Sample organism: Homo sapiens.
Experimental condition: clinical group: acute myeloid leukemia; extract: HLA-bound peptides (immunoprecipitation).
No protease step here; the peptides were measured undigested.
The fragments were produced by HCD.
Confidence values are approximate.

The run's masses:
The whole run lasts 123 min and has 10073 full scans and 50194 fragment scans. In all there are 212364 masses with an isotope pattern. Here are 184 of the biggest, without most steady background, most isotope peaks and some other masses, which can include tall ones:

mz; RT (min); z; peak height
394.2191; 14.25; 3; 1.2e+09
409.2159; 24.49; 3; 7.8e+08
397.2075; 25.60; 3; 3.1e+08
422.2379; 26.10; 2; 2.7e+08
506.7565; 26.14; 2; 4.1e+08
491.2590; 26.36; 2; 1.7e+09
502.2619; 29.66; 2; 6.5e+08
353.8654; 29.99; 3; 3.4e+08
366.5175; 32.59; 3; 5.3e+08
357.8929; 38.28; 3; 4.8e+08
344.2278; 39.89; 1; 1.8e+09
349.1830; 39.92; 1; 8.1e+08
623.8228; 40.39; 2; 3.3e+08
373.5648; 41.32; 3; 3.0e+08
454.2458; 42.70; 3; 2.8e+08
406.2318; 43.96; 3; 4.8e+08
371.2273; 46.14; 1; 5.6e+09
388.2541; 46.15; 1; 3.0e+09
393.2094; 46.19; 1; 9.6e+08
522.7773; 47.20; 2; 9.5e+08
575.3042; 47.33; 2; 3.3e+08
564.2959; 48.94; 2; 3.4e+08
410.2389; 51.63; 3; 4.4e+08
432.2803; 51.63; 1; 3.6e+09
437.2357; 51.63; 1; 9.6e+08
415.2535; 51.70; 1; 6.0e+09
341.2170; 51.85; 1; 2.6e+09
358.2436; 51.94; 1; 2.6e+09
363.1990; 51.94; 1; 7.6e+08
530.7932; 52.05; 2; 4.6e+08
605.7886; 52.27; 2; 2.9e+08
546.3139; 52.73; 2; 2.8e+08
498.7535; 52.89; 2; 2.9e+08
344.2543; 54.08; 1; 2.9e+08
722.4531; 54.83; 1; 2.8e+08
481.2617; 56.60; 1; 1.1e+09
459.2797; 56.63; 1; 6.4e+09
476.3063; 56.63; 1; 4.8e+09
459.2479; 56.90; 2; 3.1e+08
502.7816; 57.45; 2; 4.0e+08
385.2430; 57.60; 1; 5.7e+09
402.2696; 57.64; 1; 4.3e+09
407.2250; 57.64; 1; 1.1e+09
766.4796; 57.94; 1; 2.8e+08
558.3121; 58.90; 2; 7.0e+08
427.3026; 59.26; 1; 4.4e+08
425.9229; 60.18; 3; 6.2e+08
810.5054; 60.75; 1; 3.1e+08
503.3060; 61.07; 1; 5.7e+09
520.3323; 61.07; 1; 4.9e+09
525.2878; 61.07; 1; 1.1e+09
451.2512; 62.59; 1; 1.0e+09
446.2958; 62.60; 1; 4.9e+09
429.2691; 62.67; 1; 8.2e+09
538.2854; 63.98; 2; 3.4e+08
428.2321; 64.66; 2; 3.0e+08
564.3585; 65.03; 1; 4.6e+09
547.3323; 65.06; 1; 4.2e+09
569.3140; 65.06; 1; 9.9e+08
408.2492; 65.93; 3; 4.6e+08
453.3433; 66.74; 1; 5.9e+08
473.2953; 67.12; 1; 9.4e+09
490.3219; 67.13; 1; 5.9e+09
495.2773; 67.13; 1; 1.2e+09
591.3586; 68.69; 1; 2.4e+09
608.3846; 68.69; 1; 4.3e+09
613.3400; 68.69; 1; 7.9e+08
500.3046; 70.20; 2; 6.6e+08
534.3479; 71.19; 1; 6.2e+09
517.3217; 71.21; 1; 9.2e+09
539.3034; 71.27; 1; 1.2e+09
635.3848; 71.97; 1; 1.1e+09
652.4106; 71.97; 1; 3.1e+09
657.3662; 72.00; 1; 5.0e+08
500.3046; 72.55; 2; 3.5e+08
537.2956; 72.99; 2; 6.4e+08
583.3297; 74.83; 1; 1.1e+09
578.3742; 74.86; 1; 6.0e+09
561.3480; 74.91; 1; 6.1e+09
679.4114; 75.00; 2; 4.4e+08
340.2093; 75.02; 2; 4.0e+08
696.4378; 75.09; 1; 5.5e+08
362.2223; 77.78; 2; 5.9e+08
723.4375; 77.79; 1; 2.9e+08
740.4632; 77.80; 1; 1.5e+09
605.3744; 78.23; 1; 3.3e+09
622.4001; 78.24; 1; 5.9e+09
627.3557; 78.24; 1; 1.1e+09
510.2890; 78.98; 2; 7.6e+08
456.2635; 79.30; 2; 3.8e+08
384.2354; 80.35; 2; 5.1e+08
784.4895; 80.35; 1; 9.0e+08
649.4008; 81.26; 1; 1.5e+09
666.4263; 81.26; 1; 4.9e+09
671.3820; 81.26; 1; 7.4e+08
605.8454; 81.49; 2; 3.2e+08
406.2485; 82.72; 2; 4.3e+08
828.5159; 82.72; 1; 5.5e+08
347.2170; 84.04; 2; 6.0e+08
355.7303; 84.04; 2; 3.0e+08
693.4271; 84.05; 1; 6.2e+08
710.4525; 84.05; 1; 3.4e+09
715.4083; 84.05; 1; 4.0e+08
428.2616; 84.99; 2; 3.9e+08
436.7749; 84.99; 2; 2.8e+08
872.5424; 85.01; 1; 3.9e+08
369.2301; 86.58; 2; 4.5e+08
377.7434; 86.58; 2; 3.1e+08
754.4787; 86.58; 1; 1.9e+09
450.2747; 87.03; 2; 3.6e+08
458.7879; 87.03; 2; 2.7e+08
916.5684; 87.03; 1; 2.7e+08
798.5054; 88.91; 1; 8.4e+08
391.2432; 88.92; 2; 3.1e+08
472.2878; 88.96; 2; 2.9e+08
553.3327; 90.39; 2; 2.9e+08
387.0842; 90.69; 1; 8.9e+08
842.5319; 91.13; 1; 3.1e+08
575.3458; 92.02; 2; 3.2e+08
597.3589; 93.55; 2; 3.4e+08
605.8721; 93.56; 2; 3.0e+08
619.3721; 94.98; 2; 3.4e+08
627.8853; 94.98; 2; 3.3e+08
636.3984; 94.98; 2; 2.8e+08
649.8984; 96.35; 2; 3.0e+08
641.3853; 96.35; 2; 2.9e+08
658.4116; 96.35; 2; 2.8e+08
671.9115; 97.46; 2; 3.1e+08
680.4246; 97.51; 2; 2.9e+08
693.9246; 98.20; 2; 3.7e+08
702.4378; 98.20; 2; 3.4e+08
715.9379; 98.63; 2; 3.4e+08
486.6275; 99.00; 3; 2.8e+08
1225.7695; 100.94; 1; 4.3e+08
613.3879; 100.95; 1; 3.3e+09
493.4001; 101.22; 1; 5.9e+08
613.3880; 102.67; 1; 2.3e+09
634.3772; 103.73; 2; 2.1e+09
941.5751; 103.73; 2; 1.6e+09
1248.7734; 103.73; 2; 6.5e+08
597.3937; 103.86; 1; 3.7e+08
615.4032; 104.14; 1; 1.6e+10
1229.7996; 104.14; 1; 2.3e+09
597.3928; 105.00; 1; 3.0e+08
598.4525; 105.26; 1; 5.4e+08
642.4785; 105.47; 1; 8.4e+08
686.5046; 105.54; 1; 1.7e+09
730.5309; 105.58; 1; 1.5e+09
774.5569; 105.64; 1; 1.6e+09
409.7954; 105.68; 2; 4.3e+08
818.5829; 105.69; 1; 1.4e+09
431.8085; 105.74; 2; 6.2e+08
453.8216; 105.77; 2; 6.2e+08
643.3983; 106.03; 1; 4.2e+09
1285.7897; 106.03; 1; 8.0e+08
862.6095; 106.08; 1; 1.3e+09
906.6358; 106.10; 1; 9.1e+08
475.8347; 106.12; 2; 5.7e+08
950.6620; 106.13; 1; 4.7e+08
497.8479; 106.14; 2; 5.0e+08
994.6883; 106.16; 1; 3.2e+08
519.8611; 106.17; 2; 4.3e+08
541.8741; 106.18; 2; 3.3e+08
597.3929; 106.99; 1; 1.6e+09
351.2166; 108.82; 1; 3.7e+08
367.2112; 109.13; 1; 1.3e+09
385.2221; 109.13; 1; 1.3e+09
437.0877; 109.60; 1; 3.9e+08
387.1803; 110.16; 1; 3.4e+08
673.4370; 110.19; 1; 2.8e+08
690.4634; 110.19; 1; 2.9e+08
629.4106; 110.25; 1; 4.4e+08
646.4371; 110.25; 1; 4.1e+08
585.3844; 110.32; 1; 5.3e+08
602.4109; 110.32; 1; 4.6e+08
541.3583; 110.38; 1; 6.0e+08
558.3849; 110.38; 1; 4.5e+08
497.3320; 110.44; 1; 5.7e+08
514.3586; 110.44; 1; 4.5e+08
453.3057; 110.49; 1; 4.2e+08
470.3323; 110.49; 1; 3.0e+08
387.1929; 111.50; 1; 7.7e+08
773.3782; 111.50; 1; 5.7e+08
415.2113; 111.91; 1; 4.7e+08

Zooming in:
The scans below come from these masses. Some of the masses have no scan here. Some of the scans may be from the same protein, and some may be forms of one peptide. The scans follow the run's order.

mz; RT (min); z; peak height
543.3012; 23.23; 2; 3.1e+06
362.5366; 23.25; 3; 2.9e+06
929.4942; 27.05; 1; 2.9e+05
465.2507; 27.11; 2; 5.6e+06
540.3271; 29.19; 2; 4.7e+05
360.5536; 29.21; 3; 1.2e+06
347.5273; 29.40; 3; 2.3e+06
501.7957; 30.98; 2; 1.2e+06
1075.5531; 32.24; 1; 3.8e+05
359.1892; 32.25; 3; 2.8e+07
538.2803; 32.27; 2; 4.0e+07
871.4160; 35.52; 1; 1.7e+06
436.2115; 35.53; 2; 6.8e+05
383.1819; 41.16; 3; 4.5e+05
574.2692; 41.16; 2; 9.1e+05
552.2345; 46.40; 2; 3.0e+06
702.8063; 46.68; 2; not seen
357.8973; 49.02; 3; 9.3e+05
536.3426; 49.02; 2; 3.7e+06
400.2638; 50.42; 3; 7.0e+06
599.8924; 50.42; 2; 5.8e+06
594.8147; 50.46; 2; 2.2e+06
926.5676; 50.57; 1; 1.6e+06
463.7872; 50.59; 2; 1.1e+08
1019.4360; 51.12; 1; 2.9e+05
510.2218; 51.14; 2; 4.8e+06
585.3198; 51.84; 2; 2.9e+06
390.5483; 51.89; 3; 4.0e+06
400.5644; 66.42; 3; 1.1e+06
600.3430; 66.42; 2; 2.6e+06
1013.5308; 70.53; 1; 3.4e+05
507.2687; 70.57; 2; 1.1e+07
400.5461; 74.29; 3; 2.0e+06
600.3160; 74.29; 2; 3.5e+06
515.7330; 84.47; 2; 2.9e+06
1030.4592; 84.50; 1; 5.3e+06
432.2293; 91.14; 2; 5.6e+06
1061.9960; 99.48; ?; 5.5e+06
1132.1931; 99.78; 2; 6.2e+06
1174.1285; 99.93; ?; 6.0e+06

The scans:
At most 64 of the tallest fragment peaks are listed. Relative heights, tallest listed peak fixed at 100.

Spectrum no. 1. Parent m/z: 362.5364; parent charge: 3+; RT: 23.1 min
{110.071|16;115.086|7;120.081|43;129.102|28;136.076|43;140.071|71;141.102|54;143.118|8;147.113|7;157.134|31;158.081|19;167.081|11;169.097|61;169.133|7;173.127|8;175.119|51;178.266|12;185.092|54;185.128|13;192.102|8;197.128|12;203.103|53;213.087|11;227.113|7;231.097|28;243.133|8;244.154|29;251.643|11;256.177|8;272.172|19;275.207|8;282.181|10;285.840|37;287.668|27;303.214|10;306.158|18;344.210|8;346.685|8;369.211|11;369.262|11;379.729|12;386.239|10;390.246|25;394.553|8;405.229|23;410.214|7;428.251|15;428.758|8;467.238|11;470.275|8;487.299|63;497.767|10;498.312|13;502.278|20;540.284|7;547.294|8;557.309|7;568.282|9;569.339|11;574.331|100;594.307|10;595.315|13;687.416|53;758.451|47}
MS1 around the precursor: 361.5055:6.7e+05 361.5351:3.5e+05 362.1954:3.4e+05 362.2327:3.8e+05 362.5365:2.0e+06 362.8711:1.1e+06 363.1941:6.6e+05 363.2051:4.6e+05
Explained peaks: 175.119 = y1 +R, 303.214 = y2 +K, 390.246 = y3 +S, 487.299 = y4 +P, 244.154 = y4^2+, 574.331 = y5 +S, 287.668 = y5^2+, 687.416 = y6 +I, 344.210 = y6^2+, 758.451 = y7 +A, 379.729 = y7^2+, 428.251 = y8^2+ +P, 285.840 = y8^3+, 231.097 = b2 +ET, 470.275 = y4-NH3, 557.309 = y5-NH3, 213.087 = b2-H2O, 203.103 = a2, 282.181 = internal PAI, 369.211 = internal PAIS
Peptide: ETPAISPSKR (99%)
Source protein: Deoxyuridine 5'-triphosphate nucleotidohydrolase, mitochondrial (DUT, P33316)

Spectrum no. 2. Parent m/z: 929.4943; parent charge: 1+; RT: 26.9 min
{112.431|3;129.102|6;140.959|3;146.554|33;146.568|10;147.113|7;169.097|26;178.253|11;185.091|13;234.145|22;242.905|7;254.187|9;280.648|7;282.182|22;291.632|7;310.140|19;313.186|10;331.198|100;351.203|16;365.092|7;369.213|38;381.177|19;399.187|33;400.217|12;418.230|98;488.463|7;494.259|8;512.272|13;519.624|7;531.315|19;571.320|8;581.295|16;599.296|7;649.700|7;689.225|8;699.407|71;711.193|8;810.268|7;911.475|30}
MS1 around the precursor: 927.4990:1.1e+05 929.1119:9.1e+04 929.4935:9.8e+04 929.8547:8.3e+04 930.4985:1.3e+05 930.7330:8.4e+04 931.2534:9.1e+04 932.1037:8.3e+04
Relative to scan 1, this peptide measures about 156.10 Da lighter. Shifted by that mass: scan 1's y2 to 147.113 (y1 here), y3 to 234.145 (y2 here), y4 to 331.198 (y3 here), y5 to 418.230 (y4 here), y6 to 531.315 (y5 here).
Explained peaks: 147.113 = y1 +K, 234.145 = y2 +S, 331.198 = y3 +P, 418.230 = y4 +S, 531.315 = y5 +I, 699.407 = y7 +PA, 399.187 = b4, 512.272 = b5 +I, 129.102 = y1-H2O, 313.186 = y3-H2O, 400.217 = y4-H2O, 381.177 = b4-H2O, 494.259 = b5-H2O, 581.295 = b6-H2O, 169.097 = internal PA, 185.091 = internal SP, 282.182 = internal PAI, 369.213 = internal PAIS
Peptide: ETPAISPSK (99%)
Source protein: Deoxyuridine 5'-triphosphate nucleotidohydrolase, mitochondrial (DUT, P33316)

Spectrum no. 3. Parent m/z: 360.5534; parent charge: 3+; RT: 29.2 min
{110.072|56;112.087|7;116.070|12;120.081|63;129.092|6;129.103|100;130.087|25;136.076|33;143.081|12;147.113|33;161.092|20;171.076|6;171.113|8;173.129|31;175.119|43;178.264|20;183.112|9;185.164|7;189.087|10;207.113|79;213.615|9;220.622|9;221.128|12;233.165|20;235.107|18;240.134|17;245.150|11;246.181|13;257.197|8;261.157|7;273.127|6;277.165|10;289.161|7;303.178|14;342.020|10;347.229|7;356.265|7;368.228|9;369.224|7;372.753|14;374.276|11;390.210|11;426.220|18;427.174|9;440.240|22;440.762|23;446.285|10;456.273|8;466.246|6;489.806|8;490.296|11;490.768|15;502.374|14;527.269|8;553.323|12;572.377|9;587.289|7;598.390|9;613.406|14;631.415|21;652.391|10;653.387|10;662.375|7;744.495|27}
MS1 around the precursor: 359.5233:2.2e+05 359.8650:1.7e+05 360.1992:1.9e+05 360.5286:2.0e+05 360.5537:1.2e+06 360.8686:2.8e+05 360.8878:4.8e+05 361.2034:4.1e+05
Explained peaks: 147.113 = y1 +K, 246.181 = y2 +V, 374.276 = y3 +K, 502.374 = y4 +K, 631.415 = y5 +E, 744.495 = y6 +L, 372.753 = y6^2+, 446.285 = y7^2+ +F, 489.806 = y8^2+ +S, 189.087 = b2 +TS, 129.103 = y1-H2O, 130.087 = y1-NH3, 356.265 = y3-H2O, 613.406 = y5-H2O, 171.076 = b2-H2O, 161.092 = a2, 120.081 = immonium F
Peptide: TSFLEKKVK (99%)
Source protein: Proteasome subunit alpha type-6 (PSMA6, P60900)

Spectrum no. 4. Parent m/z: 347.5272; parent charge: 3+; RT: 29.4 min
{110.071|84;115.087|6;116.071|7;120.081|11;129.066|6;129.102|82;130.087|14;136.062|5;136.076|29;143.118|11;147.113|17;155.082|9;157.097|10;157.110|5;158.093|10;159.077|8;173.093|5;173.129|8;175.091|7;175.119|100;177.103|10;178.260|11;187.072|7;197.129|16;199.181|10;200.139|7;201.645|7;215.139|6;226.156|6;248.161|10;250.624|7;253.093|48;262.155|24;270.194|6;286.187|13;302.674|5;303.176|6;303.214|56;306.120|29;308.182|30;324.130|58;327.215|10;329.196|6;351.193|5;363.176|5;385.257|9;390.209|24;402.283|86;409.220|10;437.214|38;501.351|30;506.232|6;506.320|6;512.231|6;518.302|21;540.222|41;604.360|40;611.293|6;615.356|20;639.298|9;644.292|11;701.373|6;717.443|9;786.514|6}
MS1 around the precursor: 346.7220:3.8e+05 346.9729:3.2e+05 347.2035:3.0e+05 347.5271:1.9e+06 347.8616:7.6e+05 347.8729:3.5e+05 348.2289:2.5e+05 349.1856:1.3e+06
Explained peaks: 175.119 = y1 +R, 303.214 = y2 +K, 402.283 = y3 +V, 201.645 = y3^2+, 501.351 = y4 +V, 604.360 = y5 +C, 717.443 = y6 +L, 253.093 = b2 +HD, 324.130 = b3 +A, 437.214 = b4 +L, 540.222 = b5 +C, 639.298 = b6 +V, 157.110 = y1-H2O, 158.093 = y1-NH3, 286.187 = y2-NH3, 385.257 = y3-NH3, 306.120 = b3-H2O, 409.220 = a4, 512.231 = a5, 611.293 = a6, 159.077 = internal DA-CO, 187.072 = internal DA, 110.071 = immonium H
Peptide: HDALCVVKR (99%)
Source protein: T-complex protein 1 subunit alpha (TCP1, P17987)

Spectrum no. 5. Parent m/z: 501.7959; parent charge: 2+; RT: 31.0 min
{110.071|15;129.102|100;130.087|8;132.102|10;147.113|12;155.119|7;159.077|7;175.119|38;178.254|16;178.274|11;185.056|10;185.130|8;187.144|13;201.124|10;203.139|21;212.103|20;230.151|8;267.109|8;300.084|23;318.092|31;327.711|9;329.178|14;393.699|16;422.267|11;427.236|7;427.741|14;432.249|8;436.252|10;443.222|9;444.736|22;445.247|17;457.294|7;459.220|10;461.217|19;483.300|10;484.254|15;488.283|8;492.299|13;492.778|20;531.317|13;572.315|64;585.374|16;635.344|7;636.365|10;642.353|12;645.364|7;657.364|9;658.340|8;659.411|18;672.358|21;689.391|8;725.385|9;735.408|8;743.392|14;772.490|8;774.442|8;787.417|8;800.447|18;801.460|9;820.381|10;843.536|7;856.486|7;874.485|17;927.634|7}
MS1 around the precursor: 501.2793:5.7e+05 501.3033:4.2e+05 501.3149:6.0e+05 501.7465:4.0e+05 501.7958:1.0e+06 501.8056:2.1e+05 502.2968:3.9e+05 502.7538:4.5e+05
Explained peaks: 132.102 = y1 +I, 203.139 = y2 +A, 531.317 = y5 +EAK, 874.485 = y8 +TIE, 230.151 = b2 +KT, 672.358 = b6, 800.447 = b7 +K, 436.252 = b8^2+ +A, 185.130 = y2-H2O, 642.353 = y6-H2O, 856.486 = y8-H2O, 427.236 = b8-H2O^2+, 427.741 = b8-NH3^2+
Peptide: KTIEEAKAI (95%)
Source protein: Cilia- and flagella-associated protein 298 (CFAP298, P57076)

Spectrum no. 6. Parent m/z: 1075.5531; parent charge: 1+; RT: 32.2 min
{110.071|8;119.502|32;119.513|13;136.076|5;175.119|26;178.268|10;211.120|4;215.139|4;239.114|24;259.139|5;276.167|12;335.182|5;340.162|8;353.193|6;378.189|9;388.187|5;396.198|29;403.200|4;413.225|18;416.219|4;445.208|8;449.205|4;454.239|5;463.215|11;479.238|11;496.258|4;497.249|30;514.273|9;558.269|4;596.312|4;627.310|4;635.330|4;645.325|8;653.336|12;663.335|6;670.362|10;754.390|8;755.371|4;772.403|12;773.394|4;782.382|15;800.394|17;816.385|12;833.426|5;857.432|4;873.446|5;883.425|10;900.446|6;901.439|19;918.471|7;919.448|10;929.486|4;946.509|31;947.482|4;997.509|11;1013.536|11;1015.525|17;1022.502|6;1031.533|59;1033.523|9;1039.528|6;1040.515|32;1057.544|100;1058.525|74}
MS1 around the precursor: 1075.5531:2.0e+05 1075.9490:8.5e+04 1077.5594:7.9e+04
Explained peaks: 175.119 = y1 +R, 276.167 = y2 +T, 413.225 = y3 +H, 514.273 = y4 +T, 670.362 = y6 +GV, 833.426 = y7 +Y, 946.509 = y8 +I, 463.215 = b4, 663.335 = b6 +VT, 800.394 = b7 +H, 901.439 = b8 +T, 496.258 = y4-H2O, 497.249 = y4-NH3, 596.312 = y5-NH3, 653.336 = y6-NH3, 929.486 = y8-NH3, 445.208 = b4-H2O, 645.325 = b6-H2O, 782.382 = b7-H2O, 883.425 = b8-H2O, 215.139 = a2, 772.403 = a7, 873.446 = a8, 1057.544 = p-H2O, 1058.525 = p-NH3, 211.120 = internal TH-CO, 239.114 = internal TH, 340.162 = internal THT, 110.071 = immonium H, 136.076 = immonium Y
Peptide: EIYGVTHTR (99%)
Source protein: Pre-mRNA-splicing factor SYF1 (XAB2, Q9HCS7)

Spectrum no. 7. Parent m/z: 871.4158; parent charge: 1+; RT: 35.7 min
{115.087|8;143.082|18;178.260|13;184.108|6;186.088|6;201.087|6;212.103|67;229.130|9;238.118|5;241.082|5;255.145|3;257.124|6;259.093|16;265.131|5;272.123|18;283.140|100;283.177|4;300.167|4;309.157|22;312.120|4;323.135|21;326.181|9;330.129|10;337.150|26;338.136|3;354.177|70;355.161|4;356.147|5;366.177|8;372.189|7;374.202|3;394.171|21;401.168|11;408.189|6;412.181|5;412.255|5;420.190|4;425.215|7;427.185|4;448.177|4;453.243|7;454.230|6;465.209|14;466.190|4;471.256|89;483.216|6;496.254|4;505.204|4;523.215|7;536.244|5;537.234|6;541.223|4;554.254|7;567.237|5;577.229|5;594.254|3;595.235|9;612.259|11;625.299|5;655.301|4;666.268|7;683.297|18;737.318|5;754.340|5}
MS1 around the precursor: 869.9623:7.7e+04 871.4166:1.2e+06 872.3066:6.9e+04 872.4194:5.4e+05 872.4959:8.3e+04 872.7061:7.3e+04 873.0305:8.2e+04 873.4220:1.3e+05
Explained peaks: 374.202 = y4, 471.256 = y5 +P, 143.082 = b2 +AA, 272.123 = b3 +E, 401.168 = b4 +E, 612.259 = b6 +PN, 683.297 = b7 +A, 754.340 = b8 +A, 454.230 = y5-NH3, 594.254 = b6-H2O, 595.235 = b6-NH3, 666.268 = b7-NH3, 737.318 = b8-NH3, 115.087 = a2, 655.301 = a7, 257.124 = internal NAA, 283.140 = internal PNA, 312.120 = internal AEE-H2O, 330.129 = internal AEE, 338.136 = internal EEP-H2O, 354.177 = internal PNAA, 356.147 = internal EEP, 412.181 = internal EPNA, 427.185 = internal AEEP
Peptide: AAEEPNAAV (99%)
Source protein: Heat shock protein HSP 90-beta (HSP90AB1, P08238)

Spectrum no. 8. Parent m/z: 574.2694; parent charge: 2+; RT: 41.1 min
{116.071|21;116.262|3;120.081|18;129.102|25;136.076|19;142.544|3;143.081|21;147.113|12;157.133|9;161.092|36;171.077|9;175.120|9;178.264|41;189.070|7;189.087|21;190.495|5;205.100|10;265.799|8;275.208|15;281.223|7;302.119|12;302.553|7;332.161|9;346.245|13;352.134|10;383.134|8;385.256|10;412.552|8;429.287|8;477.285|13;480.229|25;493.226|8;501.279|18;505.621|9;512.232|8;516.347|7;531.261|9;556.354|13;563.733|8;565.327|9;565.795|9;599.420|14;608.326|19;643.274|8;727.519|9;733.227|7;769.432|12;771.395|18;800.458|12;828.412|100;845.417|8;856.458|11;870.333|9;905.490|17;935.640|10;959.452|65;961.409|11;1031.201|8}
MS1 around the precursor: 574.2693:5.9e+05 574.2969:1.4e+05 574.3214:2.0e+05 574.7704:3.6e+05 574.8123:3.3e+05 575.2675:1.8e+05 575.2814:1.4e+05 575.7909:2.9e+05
Explained peaks: 147.113 = y1 +K, 275.208 = y2 +K, 346.245 = y3 +A, 477.285 = y4 +M, 608.326 = y5 +M, 771.395 = y6 +Y, 828.412 = y7 +G, 959.452 = y8 +M, 480.229 = y8^2+, 189.087 = b2 +ST, 129.102 = y1-H2O, 171.077 = b2-H2O, 302.119 = b3-H2O, 161.092 = a2, 189.070 = internal MG, 352.134 = internal MGY, 136.076 = immonium Y
Peptide: STMGYMMAKK (99%)
Source protein: Heat shock protein HSP 90-beta (HSP90AB1, P08238) (or a close relative)

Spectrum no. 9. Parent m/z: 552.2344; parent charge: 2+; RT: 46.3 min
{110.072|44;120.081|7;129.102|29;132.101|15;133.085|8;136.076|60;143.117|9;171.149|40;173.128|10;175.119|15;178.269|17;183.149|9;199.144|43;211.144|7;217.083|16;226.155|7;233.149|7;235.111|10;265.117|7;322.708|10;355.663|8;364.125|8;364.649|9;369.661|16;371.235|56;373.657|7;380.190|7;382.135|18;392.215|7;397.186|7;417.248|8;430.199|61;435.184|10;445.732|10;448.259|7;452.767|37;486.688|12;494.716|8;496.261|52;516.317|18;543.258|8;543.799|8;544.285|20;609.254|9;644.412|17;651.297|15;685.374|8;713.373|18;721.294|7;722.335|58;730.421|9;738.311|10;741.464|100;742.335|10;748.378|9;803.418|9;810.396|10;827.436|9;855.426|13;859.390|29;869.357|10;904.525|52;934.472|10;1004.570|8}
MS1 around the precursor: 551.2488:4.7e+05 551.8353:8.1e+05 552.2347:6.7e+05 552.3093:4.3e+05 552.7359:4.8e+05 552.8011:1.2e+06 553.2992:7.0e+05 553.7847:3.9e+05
Explained peaks: 132.101 = y1 +L, 235.111 = y2 +C, 651.297 = y5 +REM, 722.335 = y6 +A, 859.390 = y7 +H, 430.199 = y7^2+, 494.716 = y8^2+ +E, 382.135 = b3 +DEH, 738.311 = b6 +ARE, 369.661 = b6^2+, 869.357 = b7 +M, 435.184 = b7^2+, 486.688 = b8^2+ +C, 364.125 = b3-H2O, 721.294 = b6-NH3, 217.083 = a2, 110.072 = immonium H
Peptide: DEHAREMCL (99%)
Source protein: Pre-mRNA-splicing factor SYF1 (XAB2, Q9HCS7)
Probable second peptide in the scan: VVYPKVIER, charge 2, m/z 551.83; its peaks: 175.119 = y1, 199.144 = b2, 417.248 = y3, 516.317 = y4, 644.412 = y5, 741.464 = y6, 904.525 = y7

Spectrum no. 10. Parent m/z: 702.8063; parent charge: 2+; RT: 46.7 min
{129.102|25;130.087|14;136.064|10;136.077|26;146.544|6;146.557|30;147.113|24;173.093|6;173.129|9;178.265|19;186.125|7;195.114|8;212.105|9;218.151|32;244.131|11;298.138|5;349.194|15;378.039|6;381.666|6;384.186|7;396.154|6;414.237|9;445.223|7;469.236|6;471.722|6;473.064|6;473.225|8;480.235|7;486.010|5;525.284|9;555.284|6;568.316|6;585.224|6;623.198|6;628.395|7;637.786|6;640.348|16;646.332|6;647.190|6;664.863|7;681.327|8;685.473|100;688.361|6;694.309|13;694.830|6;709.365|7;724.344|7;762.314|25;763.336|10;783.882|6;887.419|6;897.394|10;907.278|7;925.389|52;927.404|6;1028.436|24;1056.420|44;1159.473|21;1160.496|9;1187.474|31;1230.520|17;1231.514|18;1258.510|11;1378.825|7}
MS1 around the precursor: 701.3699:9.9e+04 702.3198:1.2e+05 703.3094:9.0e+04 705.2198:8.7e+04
Explained peaks: 147.113 = y1 +K, 218.151 = y2 +A, 349.194 = y3 +M, 480.235 = y4 +M, 381.666 = b7^2+, 925.389 = b8 +Y, 1056.420 = b9 +M, 1187.474 = b10 +M, 1258.510 = b11 +A, 129.102 = y1-H2O, 130.087 = y1-NH3, 897.394 = a8, 1028.436 = a9, 1159.473 = a10, 1230.520 = a11, 136.077 = immonium Y, 1231.514 = a11 isotope
Peptide: RDNSTMGYMMAK (90%)
Source protein: Heat shock protein HSP 90-beta (HSP90AB1, P08238) (or a close relative)

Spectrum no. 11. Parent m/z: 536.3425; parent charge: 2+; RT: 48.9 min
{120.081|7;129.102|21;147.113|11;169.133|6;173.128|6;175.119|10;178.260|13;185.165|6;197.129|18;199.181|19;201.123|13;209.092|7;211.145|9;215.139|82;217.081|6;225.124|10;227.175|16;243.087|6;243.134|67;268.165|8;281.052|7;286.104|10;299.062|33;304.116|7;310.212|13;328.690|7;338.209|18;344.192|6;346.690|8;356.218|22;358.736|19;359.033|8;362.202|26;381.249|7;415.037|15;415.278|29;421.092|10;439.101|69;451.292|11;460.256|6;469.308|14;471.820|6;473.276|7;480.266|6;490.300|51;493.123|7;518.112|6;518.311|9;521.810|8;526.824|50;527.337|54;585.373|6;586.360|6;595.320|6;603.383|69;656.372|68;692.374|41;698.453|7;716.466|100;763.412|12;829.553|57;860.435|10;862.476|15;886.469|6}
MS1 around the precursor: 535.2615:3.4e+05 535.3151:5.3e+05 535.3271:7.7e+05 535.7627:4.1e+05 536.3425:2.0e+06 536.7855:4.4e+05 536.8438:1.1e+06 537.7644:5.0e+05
Explained peaks: 147.113 = y1 +K, 362.202 = y3 +NT, 490.300 = y4 +K, 603.383 = y5 +I, 716.466 = y6 +L, 358.736 = y6^2+, 829.553 = y7 +I, 415.278 = y7^2+, 471.820 = y8^2+ +L, 243.134 = b2 +EL, 356.218 = b3 +I, 129.102 = y1-H2O, 344.192 = y3-H2O, 473.276 = y4-NH3, 585.373 = y5-H2O, 586.360 = y5-NH3, 698.453 = y6-H2O, 225.124 = b2-H2O, 338.209 = b3-H2O, 451.292 = b4-H2O, 215.139 = a2, 527.337 = p-H2O^2+, 199.181 = internal LI-CO, 227.175 = internal LI
Peptide: ELILIKNTK (99%)
Source protein: T-complex protein 1 subunit alpha (TCP1, P17987)

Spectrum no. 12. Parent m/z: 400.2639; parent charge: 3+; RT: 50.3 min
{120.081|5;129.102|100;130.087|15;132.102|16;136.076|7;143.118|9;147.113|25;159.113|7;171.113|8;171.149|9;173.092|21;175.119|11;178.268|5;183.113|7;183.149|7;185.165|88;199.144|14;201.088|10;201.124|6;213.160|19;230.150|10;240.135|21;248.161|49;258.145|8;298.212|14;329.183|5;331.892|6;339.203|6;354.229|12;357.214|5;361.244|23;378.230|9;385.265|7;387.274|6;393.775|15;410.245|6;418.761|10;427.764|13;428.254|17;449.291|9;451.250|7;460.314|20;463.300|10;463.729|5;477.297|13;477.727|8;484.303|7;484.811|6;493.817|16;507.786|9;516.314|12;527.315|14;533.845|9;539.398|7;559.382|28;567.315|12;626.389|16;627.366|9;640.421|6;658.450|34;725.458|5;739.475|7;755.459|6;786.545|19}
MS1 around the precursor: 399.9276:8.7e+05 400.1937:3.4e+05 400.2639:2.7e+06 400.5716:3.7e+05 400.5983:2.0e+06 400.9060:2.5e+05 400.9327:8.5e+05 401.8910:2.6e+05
Explained peaks: 147.113 = y1 +K, 248.161 = y2 +T, 361.244 = y3 +I, 460.314 = y4 +V, 559.382 = y5 +V, 658.450 = y6 +V, 786.545 = y7 +K, 393.775 = y7^2+, 493.817 = y9^2+ +AE, 213.160 = b2 +LV, 739.475 = b7, 129.102 = y1-H2O, 130.087 = y1-NH3, 230.150 = y2-H2O, 385.265 = y7-NH3^2+, 449.291 = y8-H2O^2+, 484.811 = y9-H2O^2+, 185.165 = a2, 143.118 = internal VA-CO, 171.113 = internal VA, 171.149 = internal VV-CO, 173.092 = internal AE-CO, 199.144 = internal VV, 201.088 = internal AE, 240.135 = internal EK-H2O, 258.145 = internal EK, 298.212 = internal VVV, 329.183 = internal AEK, 339.203 = internal EKV-H2O, 357.214 = internal EKV, 428.254 = internal VAEK
Peptide: LVAEKVVVITK (99%)
Source protein: Heat shock protein HSP 90-beta (HSP90AB1, P08238)

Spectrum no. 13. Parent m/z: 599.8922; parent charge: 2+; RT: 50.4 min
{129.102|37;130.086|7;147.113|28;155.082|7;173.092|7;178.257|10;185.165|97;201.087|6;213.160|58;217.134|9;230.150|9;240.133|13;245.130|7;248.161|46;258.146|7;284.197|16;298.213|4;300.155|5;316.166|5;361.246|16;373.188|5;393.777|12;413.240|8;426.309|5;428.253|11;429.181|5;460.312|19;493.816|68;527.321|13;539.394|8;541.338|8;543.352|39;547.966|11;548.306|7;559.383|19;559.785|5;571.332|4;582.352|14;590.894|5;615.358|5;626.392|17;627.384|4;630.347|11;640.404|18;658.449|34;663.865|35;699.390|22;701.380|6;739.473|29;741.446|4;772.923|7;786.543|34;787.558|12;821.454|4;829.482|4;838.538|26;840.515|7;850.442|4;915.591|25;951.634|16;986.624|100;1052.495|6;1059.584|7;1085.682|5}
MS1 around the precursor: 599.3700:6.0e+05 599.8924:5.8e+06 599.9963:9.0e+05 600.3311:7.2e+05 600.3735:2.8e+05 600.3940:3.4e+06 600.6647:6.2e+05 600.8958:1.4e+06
Same neutral mass as scan 12, in a different charge state and at about the same time. Shared peaks include that scan's y2, y3, y4, y5, y6, y7, y7^2+ and y9^2+.
Explained peaks: 147.113 = y1 +K, 248.161 = y2 +T, 361.246 = y3 +I, 460.312 = y4 +V, 559.383 = y5 +V, 658.449 = y6 +V, 786.543 = y7 +K, 393.777 = y7^2+, 915.591 = y8 +E, 986.624 = y9 +A, 493.816 = y9^2+, 1085.682 = y10 +V, 543.352 = y10^2+, 213.160 = b2 +LV, 284.197 = b3 +A, 413.240 = b4 +E, 541.338 = b5 +K, 640.404 = b6 +V, 739.473 = b7 +V, 838.538 = b8 +V, 951.634 = b9 +I, 129.102 = y1-H2O, 130.086 = y1-NH3, 230.150 = y2-H2O, 185.165 = a2, 590.894 = p-H2O^2+, 173.092 = internal AE-CO, 201.087 = internal AE, 240.133 = internal EK-H2O, 258.146 = internal EK, 298.213 = internal VVV, 300.155 = internal VAE, 426.309 = internal KVVV, 428.253 = internal VAEK
Peptide: LVAEKVVVITK (99%)
Source protein: Heat shock protein HSP 90-beta (HSP90AB1, P08238)

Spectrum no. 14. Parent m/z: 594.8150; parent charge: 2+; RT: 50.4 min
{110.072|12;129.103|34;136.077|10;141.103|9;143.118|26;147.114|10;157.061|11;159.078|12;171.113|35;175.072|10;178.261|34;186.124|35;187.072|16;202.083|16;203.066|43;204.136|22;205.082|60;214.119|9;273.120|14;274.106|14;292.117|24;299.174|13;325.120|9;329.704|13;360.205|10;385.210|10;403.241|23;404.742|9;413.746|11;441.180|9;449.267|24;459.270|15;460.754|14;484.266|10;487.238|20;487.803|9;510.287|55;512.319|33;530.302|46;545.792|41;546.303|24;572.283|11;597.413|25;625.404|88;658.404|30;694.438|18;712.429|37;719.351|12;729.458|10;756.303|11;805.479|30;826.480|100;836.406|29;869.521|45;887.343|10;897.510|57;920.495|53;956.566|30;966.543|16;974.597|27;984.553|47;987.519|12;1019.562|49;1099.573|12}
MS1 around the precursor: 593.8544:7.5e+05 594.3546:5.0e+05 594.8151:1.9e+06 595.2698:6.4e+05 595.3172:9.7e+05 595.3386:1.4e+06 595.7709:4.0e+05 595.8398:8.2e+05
Explained peaks: 205.082 = y2 +DA, 292.117 = y3 +S, 512.319 = b4, 625.404 = b5 +I, 712.429 = b6 +S, 826.480 = b7 +N, 413.746 = b7^2+, 897.510 = b8 +A, 449.267 = b8^2+, 984.553 = b9 +S, 1099.573 = b10 +D, 187.072 = y2-H2O, 274.106 = y3-H2O, 694.438 = b6-H2O, 404.742 = b7-H2O^2+, 966.543 = b9-H2O, 484.266 = b9-NH3^2+, 597.413 = a5, 869.521 = a8, 273.120 = internal SNA
Peptide: LRELISNASDA (65%); else IRELISNASDA (30%)
Leucine and isoleucine cannot be told apart here.
Source protein: Heat shock protein HSP 90-beta (HSP90AB1, P08238) (or a close relative)

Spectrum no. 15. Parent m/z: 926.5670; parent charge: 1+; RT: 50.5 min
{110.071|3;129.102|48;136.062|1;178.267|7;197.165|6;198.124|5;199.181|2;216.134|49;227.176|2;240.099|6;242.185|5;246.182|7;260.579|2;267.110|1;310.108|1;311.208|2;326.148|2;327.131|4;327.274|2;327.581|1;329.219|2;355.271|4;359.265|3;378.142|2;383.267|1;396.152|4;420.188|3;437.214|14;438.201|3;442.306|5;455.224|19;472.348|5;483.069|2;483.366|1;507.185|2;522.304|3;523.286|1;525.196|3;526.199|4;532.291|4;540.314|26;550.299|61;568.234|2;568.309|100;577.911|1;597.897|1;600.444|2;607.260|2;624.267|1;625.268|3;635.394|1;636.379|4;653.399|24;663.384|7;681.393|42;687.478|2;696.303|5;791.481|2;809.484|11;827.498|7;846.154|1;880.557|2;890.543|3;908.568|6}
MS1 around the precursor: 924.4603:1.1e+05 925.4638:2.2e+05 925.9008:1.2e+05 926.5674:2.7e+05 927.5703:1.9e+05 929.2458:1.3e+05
Explained peaks: 246.182 = y2 +KV, 359.265 = y3 +L, 472.348 = y4 +I, 600.444 = y5 +K, 687.478 = y6 +S, 240.099 = b2 +[-17.0265]-QQ, 327.131 = b3 +S, 455.224 = b4 +K, 568.309 = b5 +I, 681.393 = b6 +L, 809.484 = b7 +K, 437.214 = b4-H2O, 438.201 = b4-NH3, 550.299 = b5-H2O, 663.384 = b6-H2O, 791.481 = b7-H2O, 540.314 = a5, 653.399 = a6, 908.568 = p-H2O, 198.124 = internal SK-H2O, 199.181 = internal IL-CO, 216.134 = internal SK, 227.176 = internal IL, 242.185 = internal KI, 311.208 = internal SKI-H2O, 329.219 = internal SKI, 355.271 = internal KIL, 442.306 = internal SKIL, 483.366 = internal KILK
Peptide: [-17.0265]-QQSKILKV (99%)
Source protein: Heat shock protein HSP 90-beta (HSP90AB1, P08238) (or a close relative)

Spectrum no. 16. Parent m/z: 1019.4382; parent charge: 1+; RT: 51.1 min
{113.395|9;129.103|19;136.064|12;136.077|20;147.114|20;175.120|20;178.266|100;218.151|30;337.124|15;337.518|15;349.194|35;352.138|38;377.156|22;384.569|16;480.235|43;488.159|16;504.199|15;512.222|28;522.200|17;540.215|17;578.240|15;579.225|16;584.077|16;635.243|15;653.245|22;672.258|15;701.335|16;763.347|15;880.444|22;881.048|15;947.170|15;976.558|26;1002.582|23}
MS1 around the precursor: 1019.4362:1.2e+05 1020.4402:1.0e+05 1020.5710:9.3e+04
Relative to scan 8, the neutral mass is about 128.09 Da lighter. Recurring here: scan 8's y1. Shifted by that mass: scan 8's y3 to 218.151 (y2 here), y4 to 349.194 (y3 here), y5 to 480.235 (y4 here).
Explained peaks: 147.114 = y1 +K, 218.151 = y2 +A, 349.194 = y3 +M, 480.235 = y4 +M, 377.156 = b4, 540.215 = b5 +Y, 129.103 = y1-H2O, 522.200 = b5-H2O, 653.245 = b6-H2O, 512.222 = a5, 136.077 = immonium Y
Peptide: STMGYMMAK (99%)
Source protein: Heat shock protein HSP 90-beta (HSP90AB1, P08238) (or a close relative)

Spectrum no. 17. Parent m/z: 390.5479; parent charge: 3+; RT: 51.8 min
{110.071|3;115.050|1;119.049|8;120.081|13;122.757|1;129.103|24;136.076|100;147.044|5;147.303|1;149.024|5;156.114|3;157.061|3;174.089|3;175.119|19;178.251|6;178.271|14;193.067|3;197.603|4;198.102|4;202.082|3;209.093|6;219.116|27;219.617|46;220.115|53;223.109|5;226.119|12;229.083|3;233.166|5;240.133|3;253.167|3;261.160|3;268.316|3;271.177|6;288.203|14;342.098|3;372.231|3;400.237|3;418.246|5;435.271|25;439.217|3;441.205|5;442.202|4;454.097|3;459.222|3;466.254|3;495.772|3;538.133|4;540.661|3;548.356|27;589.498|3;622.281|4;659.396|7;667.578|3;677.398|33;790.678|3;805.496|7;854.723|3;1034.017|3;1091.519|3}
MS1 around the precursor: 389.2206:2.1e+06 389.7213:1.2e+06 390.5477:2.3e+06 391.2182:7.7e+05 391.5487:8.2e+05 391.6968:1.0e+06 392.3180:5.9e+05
Explained peaks: 175.119 = y1 +R, 288.203 = y2 +L, 435.271 = y3 +F, 548.356 = y4 +I, 677.398 = y5 +E, 805.496 = y6 +K, 622.281 = b5, 271.177 = y2-NH3, 418.246 = y3-NH3, 223.109 = a2, 174.089 = internal SN-CO, 202.082 = internal SN, 233.166 = internal IF-CO, 261.160 = internal IF, 459.222 = internal SNKE, 120.081 = immonium F, 136.076 = immonium Y
Peptide: YSNKEIFLR (99%)
Source protein: Heat shock protein HSP 90-beta (HSP90AB1, P08238) (or a close relative)

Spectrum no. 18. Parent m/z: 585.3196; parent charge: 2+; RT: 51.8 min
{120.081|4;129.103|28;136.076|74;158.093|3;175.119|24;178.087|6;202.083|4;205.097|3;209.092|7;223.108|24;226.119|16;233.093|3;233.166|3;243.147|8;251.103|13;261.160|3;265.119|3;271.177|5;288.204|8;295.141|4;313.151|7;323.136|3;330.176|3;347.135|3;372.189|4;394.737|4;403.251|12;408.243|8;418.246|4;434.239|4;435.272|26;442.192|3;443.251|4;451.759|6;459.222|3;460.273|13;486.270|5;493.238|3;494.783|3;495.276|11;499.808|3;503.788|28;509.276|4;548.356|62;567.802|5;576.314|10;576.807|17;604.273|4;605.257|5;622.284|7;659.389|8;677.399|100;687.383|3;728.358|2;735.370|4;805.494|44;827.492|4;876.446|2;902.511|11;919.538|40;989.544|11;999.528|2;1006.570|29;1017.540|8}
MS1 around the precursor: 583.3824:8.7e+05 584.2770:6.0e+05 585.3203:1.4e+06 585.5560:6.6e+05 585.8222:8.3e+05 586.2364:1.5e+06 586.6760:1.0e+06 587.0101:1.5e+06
Same neutral mass as scan 17, at another charge and at about the same time. Recurring here: scan 17's b5, y1, y2, y3, y4, y5 and y6.
Explained peaks: 175.119 = y1 +R, 288.204 = y2 +L, 435.272 = y3 +F, 548.356 = y4 +I, 677.399 = y5 +E, 805.494 = y6 +K, 403.251 = y6^2+, 919.538 = y7 +N, 460.273 = y7^2+, 1006.570 = y8 +S, 503.788 = y8^2+, 251.103 = b2 +YS, 493.238 = b4 +NK, 622.284 = b5 +E, 735.370 = b6 +I, 158.093 = y1-NH3, 271.177 = y2-NH3, 418.246 = y3-NH3, 659.389 = y5-H2O, 394.737 = y6-NH3^2+, 902.511 = y7-NH3, 451.759 = y7-NH3^2+, 989.544 = y8-NH3, 494.783 = y8-H2O^2+, 495.276 = y8-NH3^2+, 233.093 = b2-H2O, 347.135 = b3-H2O, 604.273 = b5-H2O, 605.257 = b5-NH3, 223.108 = a2, 576.314 = p-H2O^2+, 576.807 = p-NH3^2+, 202.083 = internal SN, 233.166 = internal IF-CO, 243.147 = internal NK, 261.160 = internal IF, 330.176 = internal SNK, 372.189 = internal NKE, 459.222 = internal SNKE, 120.081 = immonium F, 136.076 = immonium Y
Peptide: YSNKEIFLR (99%)
Source protein: Heat shock protein HSP 90-beta (HSP90AB1, P08238) (or a close relative)

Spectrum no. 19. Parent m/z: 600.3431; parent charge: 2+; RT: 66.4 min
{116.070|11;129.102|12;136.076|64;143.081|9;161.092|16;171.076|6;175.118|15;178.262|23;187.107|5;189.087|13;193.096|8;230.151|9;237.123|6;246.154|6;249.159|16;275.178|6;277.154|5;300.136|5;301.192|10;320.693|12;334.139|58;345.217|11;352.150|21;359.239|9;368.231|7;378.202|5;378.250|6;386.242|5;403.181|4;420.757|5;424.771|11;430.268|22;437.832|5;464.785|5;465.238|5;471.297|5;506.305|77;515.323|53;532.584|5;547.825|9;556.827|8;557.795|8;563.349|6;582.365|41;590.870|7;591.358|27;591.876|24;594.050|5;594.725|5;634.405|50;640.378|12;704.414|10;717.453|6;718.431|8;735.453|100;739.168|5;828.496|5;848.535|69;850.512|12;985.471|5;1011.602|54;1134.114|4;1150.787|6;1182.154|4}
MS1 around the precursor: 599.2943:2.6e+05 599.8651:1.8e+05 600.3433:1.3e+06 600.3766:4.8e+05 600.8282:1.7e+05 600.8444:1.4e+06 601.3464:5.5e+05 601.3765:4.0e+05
Explained peaks: 175.118 = y1 +R, 246.154 = y2 +A, 359.239 = y3 +I, 506.305 = y4 +F, 634.405 = y5 +K, 735.453 = y6 +T, 368.231 = y6^2+, 848.535 = y7 +L, 424.771 = y7^2+, 1011.602 = y8 +Y, 556.827 = y9^2+ +T, 189.087 = b2 +ST, 352.150 = b3 +Y, 465.238 = b4 +L, 718.431 = y6-NH3, 547.825 = y9-H2O^2+, 171.076 = b2-H2O, 334.139 = b3-H2O, 161.092 = a2, 230.151 = internal TK, 249.159 = internal YL-CO, 277.154 = internal YL, 378.202 = internal TYL, 136.076 = immonium Y
Peptide: STYLTKFIAR (99%)
Source protein: Pre-mRNA-splicing factor SYF1 (XAB2, Q9HCS7)

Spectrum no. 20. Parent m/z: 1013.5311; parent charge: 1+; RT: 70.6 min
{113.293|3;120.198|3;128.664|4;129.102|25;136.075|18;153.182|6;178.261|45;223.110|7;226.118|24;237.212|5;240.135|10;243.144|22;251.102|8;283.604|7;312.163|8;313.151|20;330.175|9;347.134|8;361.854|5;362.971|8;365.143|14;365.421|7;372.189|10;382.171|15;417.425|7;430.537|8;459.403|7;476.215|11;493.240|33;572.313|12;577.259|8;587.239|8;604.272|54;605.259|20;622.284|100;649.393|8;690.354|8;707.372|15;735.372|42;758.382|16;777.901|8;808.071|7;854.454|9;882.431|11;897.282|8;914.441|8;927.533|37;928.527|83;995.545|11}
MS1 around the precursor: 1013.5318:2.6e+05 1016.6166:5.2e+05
Compared with scan 18, the neutral mass is about 156.10 Da lighter. Shared peaks include that scan's b2, b4, b5 and b6. Moved by the same mass: that scan's y6 to 649.393 (y5 here).
Explained peaks: 649.393 = y5, 251.102 = b2 +YS, 365.143 = b3 +N, 493.240 = b4 +K, 622.284 = b5 +E, 735.372 = b6 +I, 882.431 = b7 +F, 476.215 = b4-NH3, 604.272 = b5-H2O, 605.259 = b5-NH3, 223.110 = a2, 707.372 = a6, 330.175 = internal SNK, 372.189 = internal NKE, 136.075 = immonium Y
Peptide: YSNKEIFL (95%)
Source protein: Heat shock protein HSP 90-beta (HSP90AB1, P08238) (or a close relative)

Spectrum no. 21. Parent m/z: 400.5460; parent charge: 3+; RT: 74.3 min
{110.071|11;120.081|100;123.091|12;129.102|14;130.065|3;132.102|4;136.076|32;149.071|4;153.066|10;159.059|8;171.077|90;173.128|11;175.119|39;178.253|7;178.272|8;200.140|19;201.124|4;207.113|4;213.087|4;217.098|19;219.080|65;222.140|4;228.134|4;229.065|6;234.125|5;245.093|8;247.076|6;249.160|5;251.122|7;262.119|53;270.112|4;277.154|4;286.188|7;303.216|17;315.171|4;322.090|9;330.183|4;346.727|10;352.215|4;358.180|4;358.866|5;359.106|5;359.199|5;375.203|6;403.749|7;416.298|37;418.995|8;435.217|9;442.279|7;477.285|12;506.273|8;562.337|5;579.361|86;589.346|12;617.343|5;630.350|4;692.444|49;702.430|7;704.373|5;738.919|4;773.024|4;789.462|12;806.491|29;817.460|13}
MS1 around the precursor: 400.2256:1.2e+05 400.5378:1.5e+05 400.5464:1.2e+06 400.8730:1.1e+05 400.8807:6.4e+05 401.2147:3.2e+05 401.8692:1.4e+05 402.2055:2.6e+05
Explained peaks: 175.119 = y1 +R, 303.216 = y2 +K, 416.298 = y3 +I, 579.361 = y4 +Y, 692.444 = y5 +I, 346.727 = y5^2+, 806.491 = y6 +N, 403.749 = y6^2+, 477.285 = y7^2+ +F, 247.076 = b2 +DM, 286.188 = y2-NH3, 200.140 = y3-NH3^2+, 562.337 = y4-NH3, 789.462 = y6-NH3, 229.065 = b2-H2O, 219.080 = a2, 228.134 = internal NI, 234.125 = internal FN-CO, 249.160 = internal IY-CO, 262.119 = internal FN, 277.154 = internal IY, 375.203 = internal FNI, 120.081 = immonium F, 136.076 = immonium Y
Peptide: DMFNIYIKR (99%)
Source protein: Pre-mRNA-splicing factor SYF1 (XAB2, Q9HCS7)

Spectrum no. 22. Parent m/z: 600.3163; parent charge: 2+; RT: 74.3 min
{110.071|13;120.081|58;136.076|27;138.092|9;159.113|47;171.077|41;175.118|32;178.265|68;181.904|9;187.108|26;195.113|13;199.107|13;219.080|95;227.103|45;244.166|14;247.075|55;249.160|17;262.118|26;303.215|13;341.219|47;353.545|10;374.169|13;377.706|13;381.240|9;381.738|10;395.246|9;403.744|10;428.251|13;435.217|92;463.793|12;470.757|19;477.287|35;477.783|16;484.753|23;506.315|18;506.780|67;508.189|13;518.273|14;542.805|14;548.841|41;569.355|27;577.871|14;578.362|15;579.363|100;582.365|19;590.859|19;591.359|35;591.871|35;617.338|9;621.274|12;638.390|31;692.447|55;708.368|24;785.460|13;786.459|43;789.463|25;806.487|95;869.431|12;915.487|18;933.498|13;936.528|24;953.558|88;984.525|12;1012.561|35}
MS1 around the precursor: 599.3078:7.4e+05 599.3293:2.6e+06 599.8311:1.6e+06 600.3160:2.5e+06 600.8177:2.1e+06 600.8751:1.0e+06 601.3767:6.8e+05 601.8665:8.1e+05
The same neutral mass as scan 21, in a different charge state and at about the same time. Shared peaks include scan 21's b2, y1, y2, y4, y5, y6, y6^2+ and y7^2+.
Explained peaks: 175.118 = y1 +R, 303.215 = y2 +K, 579.363 = y4 +YI, 692.447 = y5 +I, 806.487 = y6 +N, 403.744 = y6^2+, 953.558 = y7 +F, 477.287 = y7^2+, 542.805 = y8^2+ +M, 247.075 = b2 +DM, 508.189 = b4 +FN, 621.274 = b5 +I, 789.463 = y6-NH3, 936.528 = y7-NH3, 219.080 = a2, 120.081 = immonium F, 136.076 = immonium Y
Peptide: DMFNIYIKR (99%)
Source protein: Pre-mRNA-splicing factor SYF1 (XAB2, Q9HCS7)
Probable second peptide in the scan: SVPEFPLSPPK, charge 2, m/z 599.33; its peaks: 187.108 = b2, 244.166 = y2, 341.219 = y3, 428.251 = y4, 638.390 = y6, 785.460 = y7

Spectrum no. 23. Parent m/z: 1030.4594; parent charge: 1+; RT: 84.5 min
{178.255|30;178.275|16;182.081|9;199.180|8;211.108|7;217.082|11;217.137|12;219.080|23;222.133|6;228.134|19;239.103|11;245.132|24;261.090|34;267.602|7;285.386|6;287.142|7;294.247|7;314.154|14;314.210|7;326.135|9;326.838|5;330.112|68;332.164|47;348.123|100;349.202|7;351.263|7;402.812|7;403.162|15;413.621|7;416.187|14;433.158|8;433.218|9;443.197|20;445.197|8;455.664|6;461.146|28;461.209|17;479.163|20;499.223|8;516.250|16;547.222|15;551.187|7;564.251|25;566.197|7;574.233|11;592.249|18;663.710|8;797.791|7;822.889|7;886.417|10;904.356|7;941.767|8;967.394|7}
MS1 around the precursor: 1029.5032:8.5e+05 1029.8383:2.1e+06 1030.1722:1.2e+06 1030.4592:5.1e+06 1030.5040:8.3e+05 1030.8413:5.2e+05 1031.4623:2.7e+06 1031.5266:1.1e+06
Explained peaks: 182.081 = y1 +Y, 239.103 = y2 +G, 326.135 = y3 +S, 261.090 = b2 +ME, 348.123 = b3 +S, 479.163 = b4 +M, 592.249 = b5 +L, 461.146 = b4-H2O, 574.233 = b5-H2O, 564.251 = a5, 314.154 = internal SML-H2O, 314.210 = internal LIS, 332.164 = internal SML, 461.209 = internal ESML
Peptide: MESMLISGY (99%)
Source protein: T-complex protein 1 subunit alpha (TCP1, P17987)

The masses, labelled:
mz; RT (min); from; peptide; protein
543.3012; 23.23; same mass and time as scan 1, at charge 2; ETPAISPSKR; DUT
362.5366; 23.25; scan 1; ETPAISPSKR; DUT
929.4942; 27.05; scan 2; ETPAISPSK; DUT
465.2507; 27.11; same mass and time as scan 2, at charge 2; ETPAISPSK; DUT
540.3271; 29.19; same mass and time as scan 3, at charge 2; TSFLEKKVK; PSMA6
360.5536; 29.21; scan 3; TSFLEKKVK; PSMA6
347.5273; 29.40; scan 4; HDALCVVKR; TCP1
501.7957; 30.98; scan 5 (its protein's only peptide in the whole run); KTIEEAKAI; CFAP298 (rests on one peptide)
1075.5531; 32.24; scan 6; EIYGVTHTR; XAB2
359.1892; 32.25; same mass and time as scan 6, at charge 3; EIYGVTHTR; XAB2
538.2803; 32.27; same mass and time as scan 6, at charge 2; EIYGVTHTR; XAB2
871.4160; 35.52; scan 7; AAEEPNAAV; HSP90AB1
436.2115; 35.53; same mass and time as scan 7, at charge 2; AAEEPNAAV; HSP90AB1
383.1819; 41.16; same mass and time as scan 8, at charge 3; STMGYMMAKK; HSP90AB1 (or a close relative)
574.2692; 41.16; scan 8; STMGYMMAKK; HSP90AB1 (or a close relative)
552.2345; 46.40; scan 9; DEHAREMCL; XAB2
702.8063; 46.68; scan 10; RDNSTMGYMMAK; HSP90AB1 (or a close relative)
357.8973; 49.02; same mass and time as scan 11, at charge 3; ELILIKNTK; TCP1
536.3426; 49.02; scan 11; ELILIKNTK; TCP1
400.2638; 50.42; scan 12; LVAEKVVVITK; HSP90AB1
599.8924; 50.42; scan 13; LVAEKVVVITK; HSP90AB1
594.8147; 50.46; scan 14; LRELISNASDA (I or L uncertain); HSP90AB1 (or a close relative)
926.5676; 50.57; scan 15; [-17.0265]-QQSKILKV; HSP90AB1 (or a close relative)
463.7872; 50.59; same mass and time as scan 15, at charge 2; [-17.0265]-QQSKILKV; HSP90AB1 (or a close relative)
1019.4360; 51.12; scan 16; STMGYMMAK; HSP90AB1 (or a close relative)
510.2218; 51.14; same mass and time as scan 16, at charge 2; STMGYMMAK; HSP90AB1 (or a close relative)
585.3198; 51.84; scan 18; YSNKEIFLR; HSP90AB1 (or a close relative)
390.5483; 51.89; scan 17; YSNKEIFLR; HSP90AB1 (or a close relative)
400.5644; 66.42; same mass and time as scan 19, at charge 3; STYLTKFIAR; XAB2
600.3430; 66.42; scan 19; STYLTKFIAR; XAB2
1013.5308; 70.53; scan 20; YSNKEIFL; HSP90AB1 (or a close relative)
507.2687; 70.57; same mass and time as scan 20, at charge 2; YSNKEIFL; HSP90AB1 (or a close relative)
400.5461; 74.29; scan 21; DMFNIYIKR; XAB2
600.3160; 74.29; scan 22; DMFNIYIKR; XAB2
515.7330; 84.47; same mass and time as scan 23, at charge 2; MESMLISGY; TCP1
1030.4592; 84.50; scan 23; MESMLISGY; TCP1
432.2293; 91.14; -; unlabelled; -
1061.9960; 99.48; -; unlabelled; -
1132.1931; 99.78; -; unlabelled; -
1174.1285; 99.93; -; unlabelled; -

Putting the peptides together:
- Scans 1 and 2: 2 peptides of Deoxyuridine 5'-triphosphate nucleotidohydrolase, mitochondrial (DUT, P33316). These scans cover residues 94-103 of its 252 residues.
- Scans 4, 11 and 23: 3 peptides of T-complex protein 1 subunit alpha (TCP1, P17987). These scans cover residues 206-214, 360-368 and 393-401 of its 556 residues.
- Scans 6, 9, 19, 21 and 22: 4 peptides of Pre-mRNA-splicing factor SYF1 (XAB2, Q9HCS7). These scans cover residues 558-567, 630-638, 641-649 and 661-669 of its 855 residues.
- Scans 7, 8, 10, 12, 13, 14, 15, 16, 17, 18 and 20: 9 peptides of Heat shock protein HSP 90-beta (HSP90AB1, P08238). These scans cover residues 33-50, 138-148, 396-403, 612-624 and 696-704 of its 724 residues. 7 of the peptides could also come from a close relative.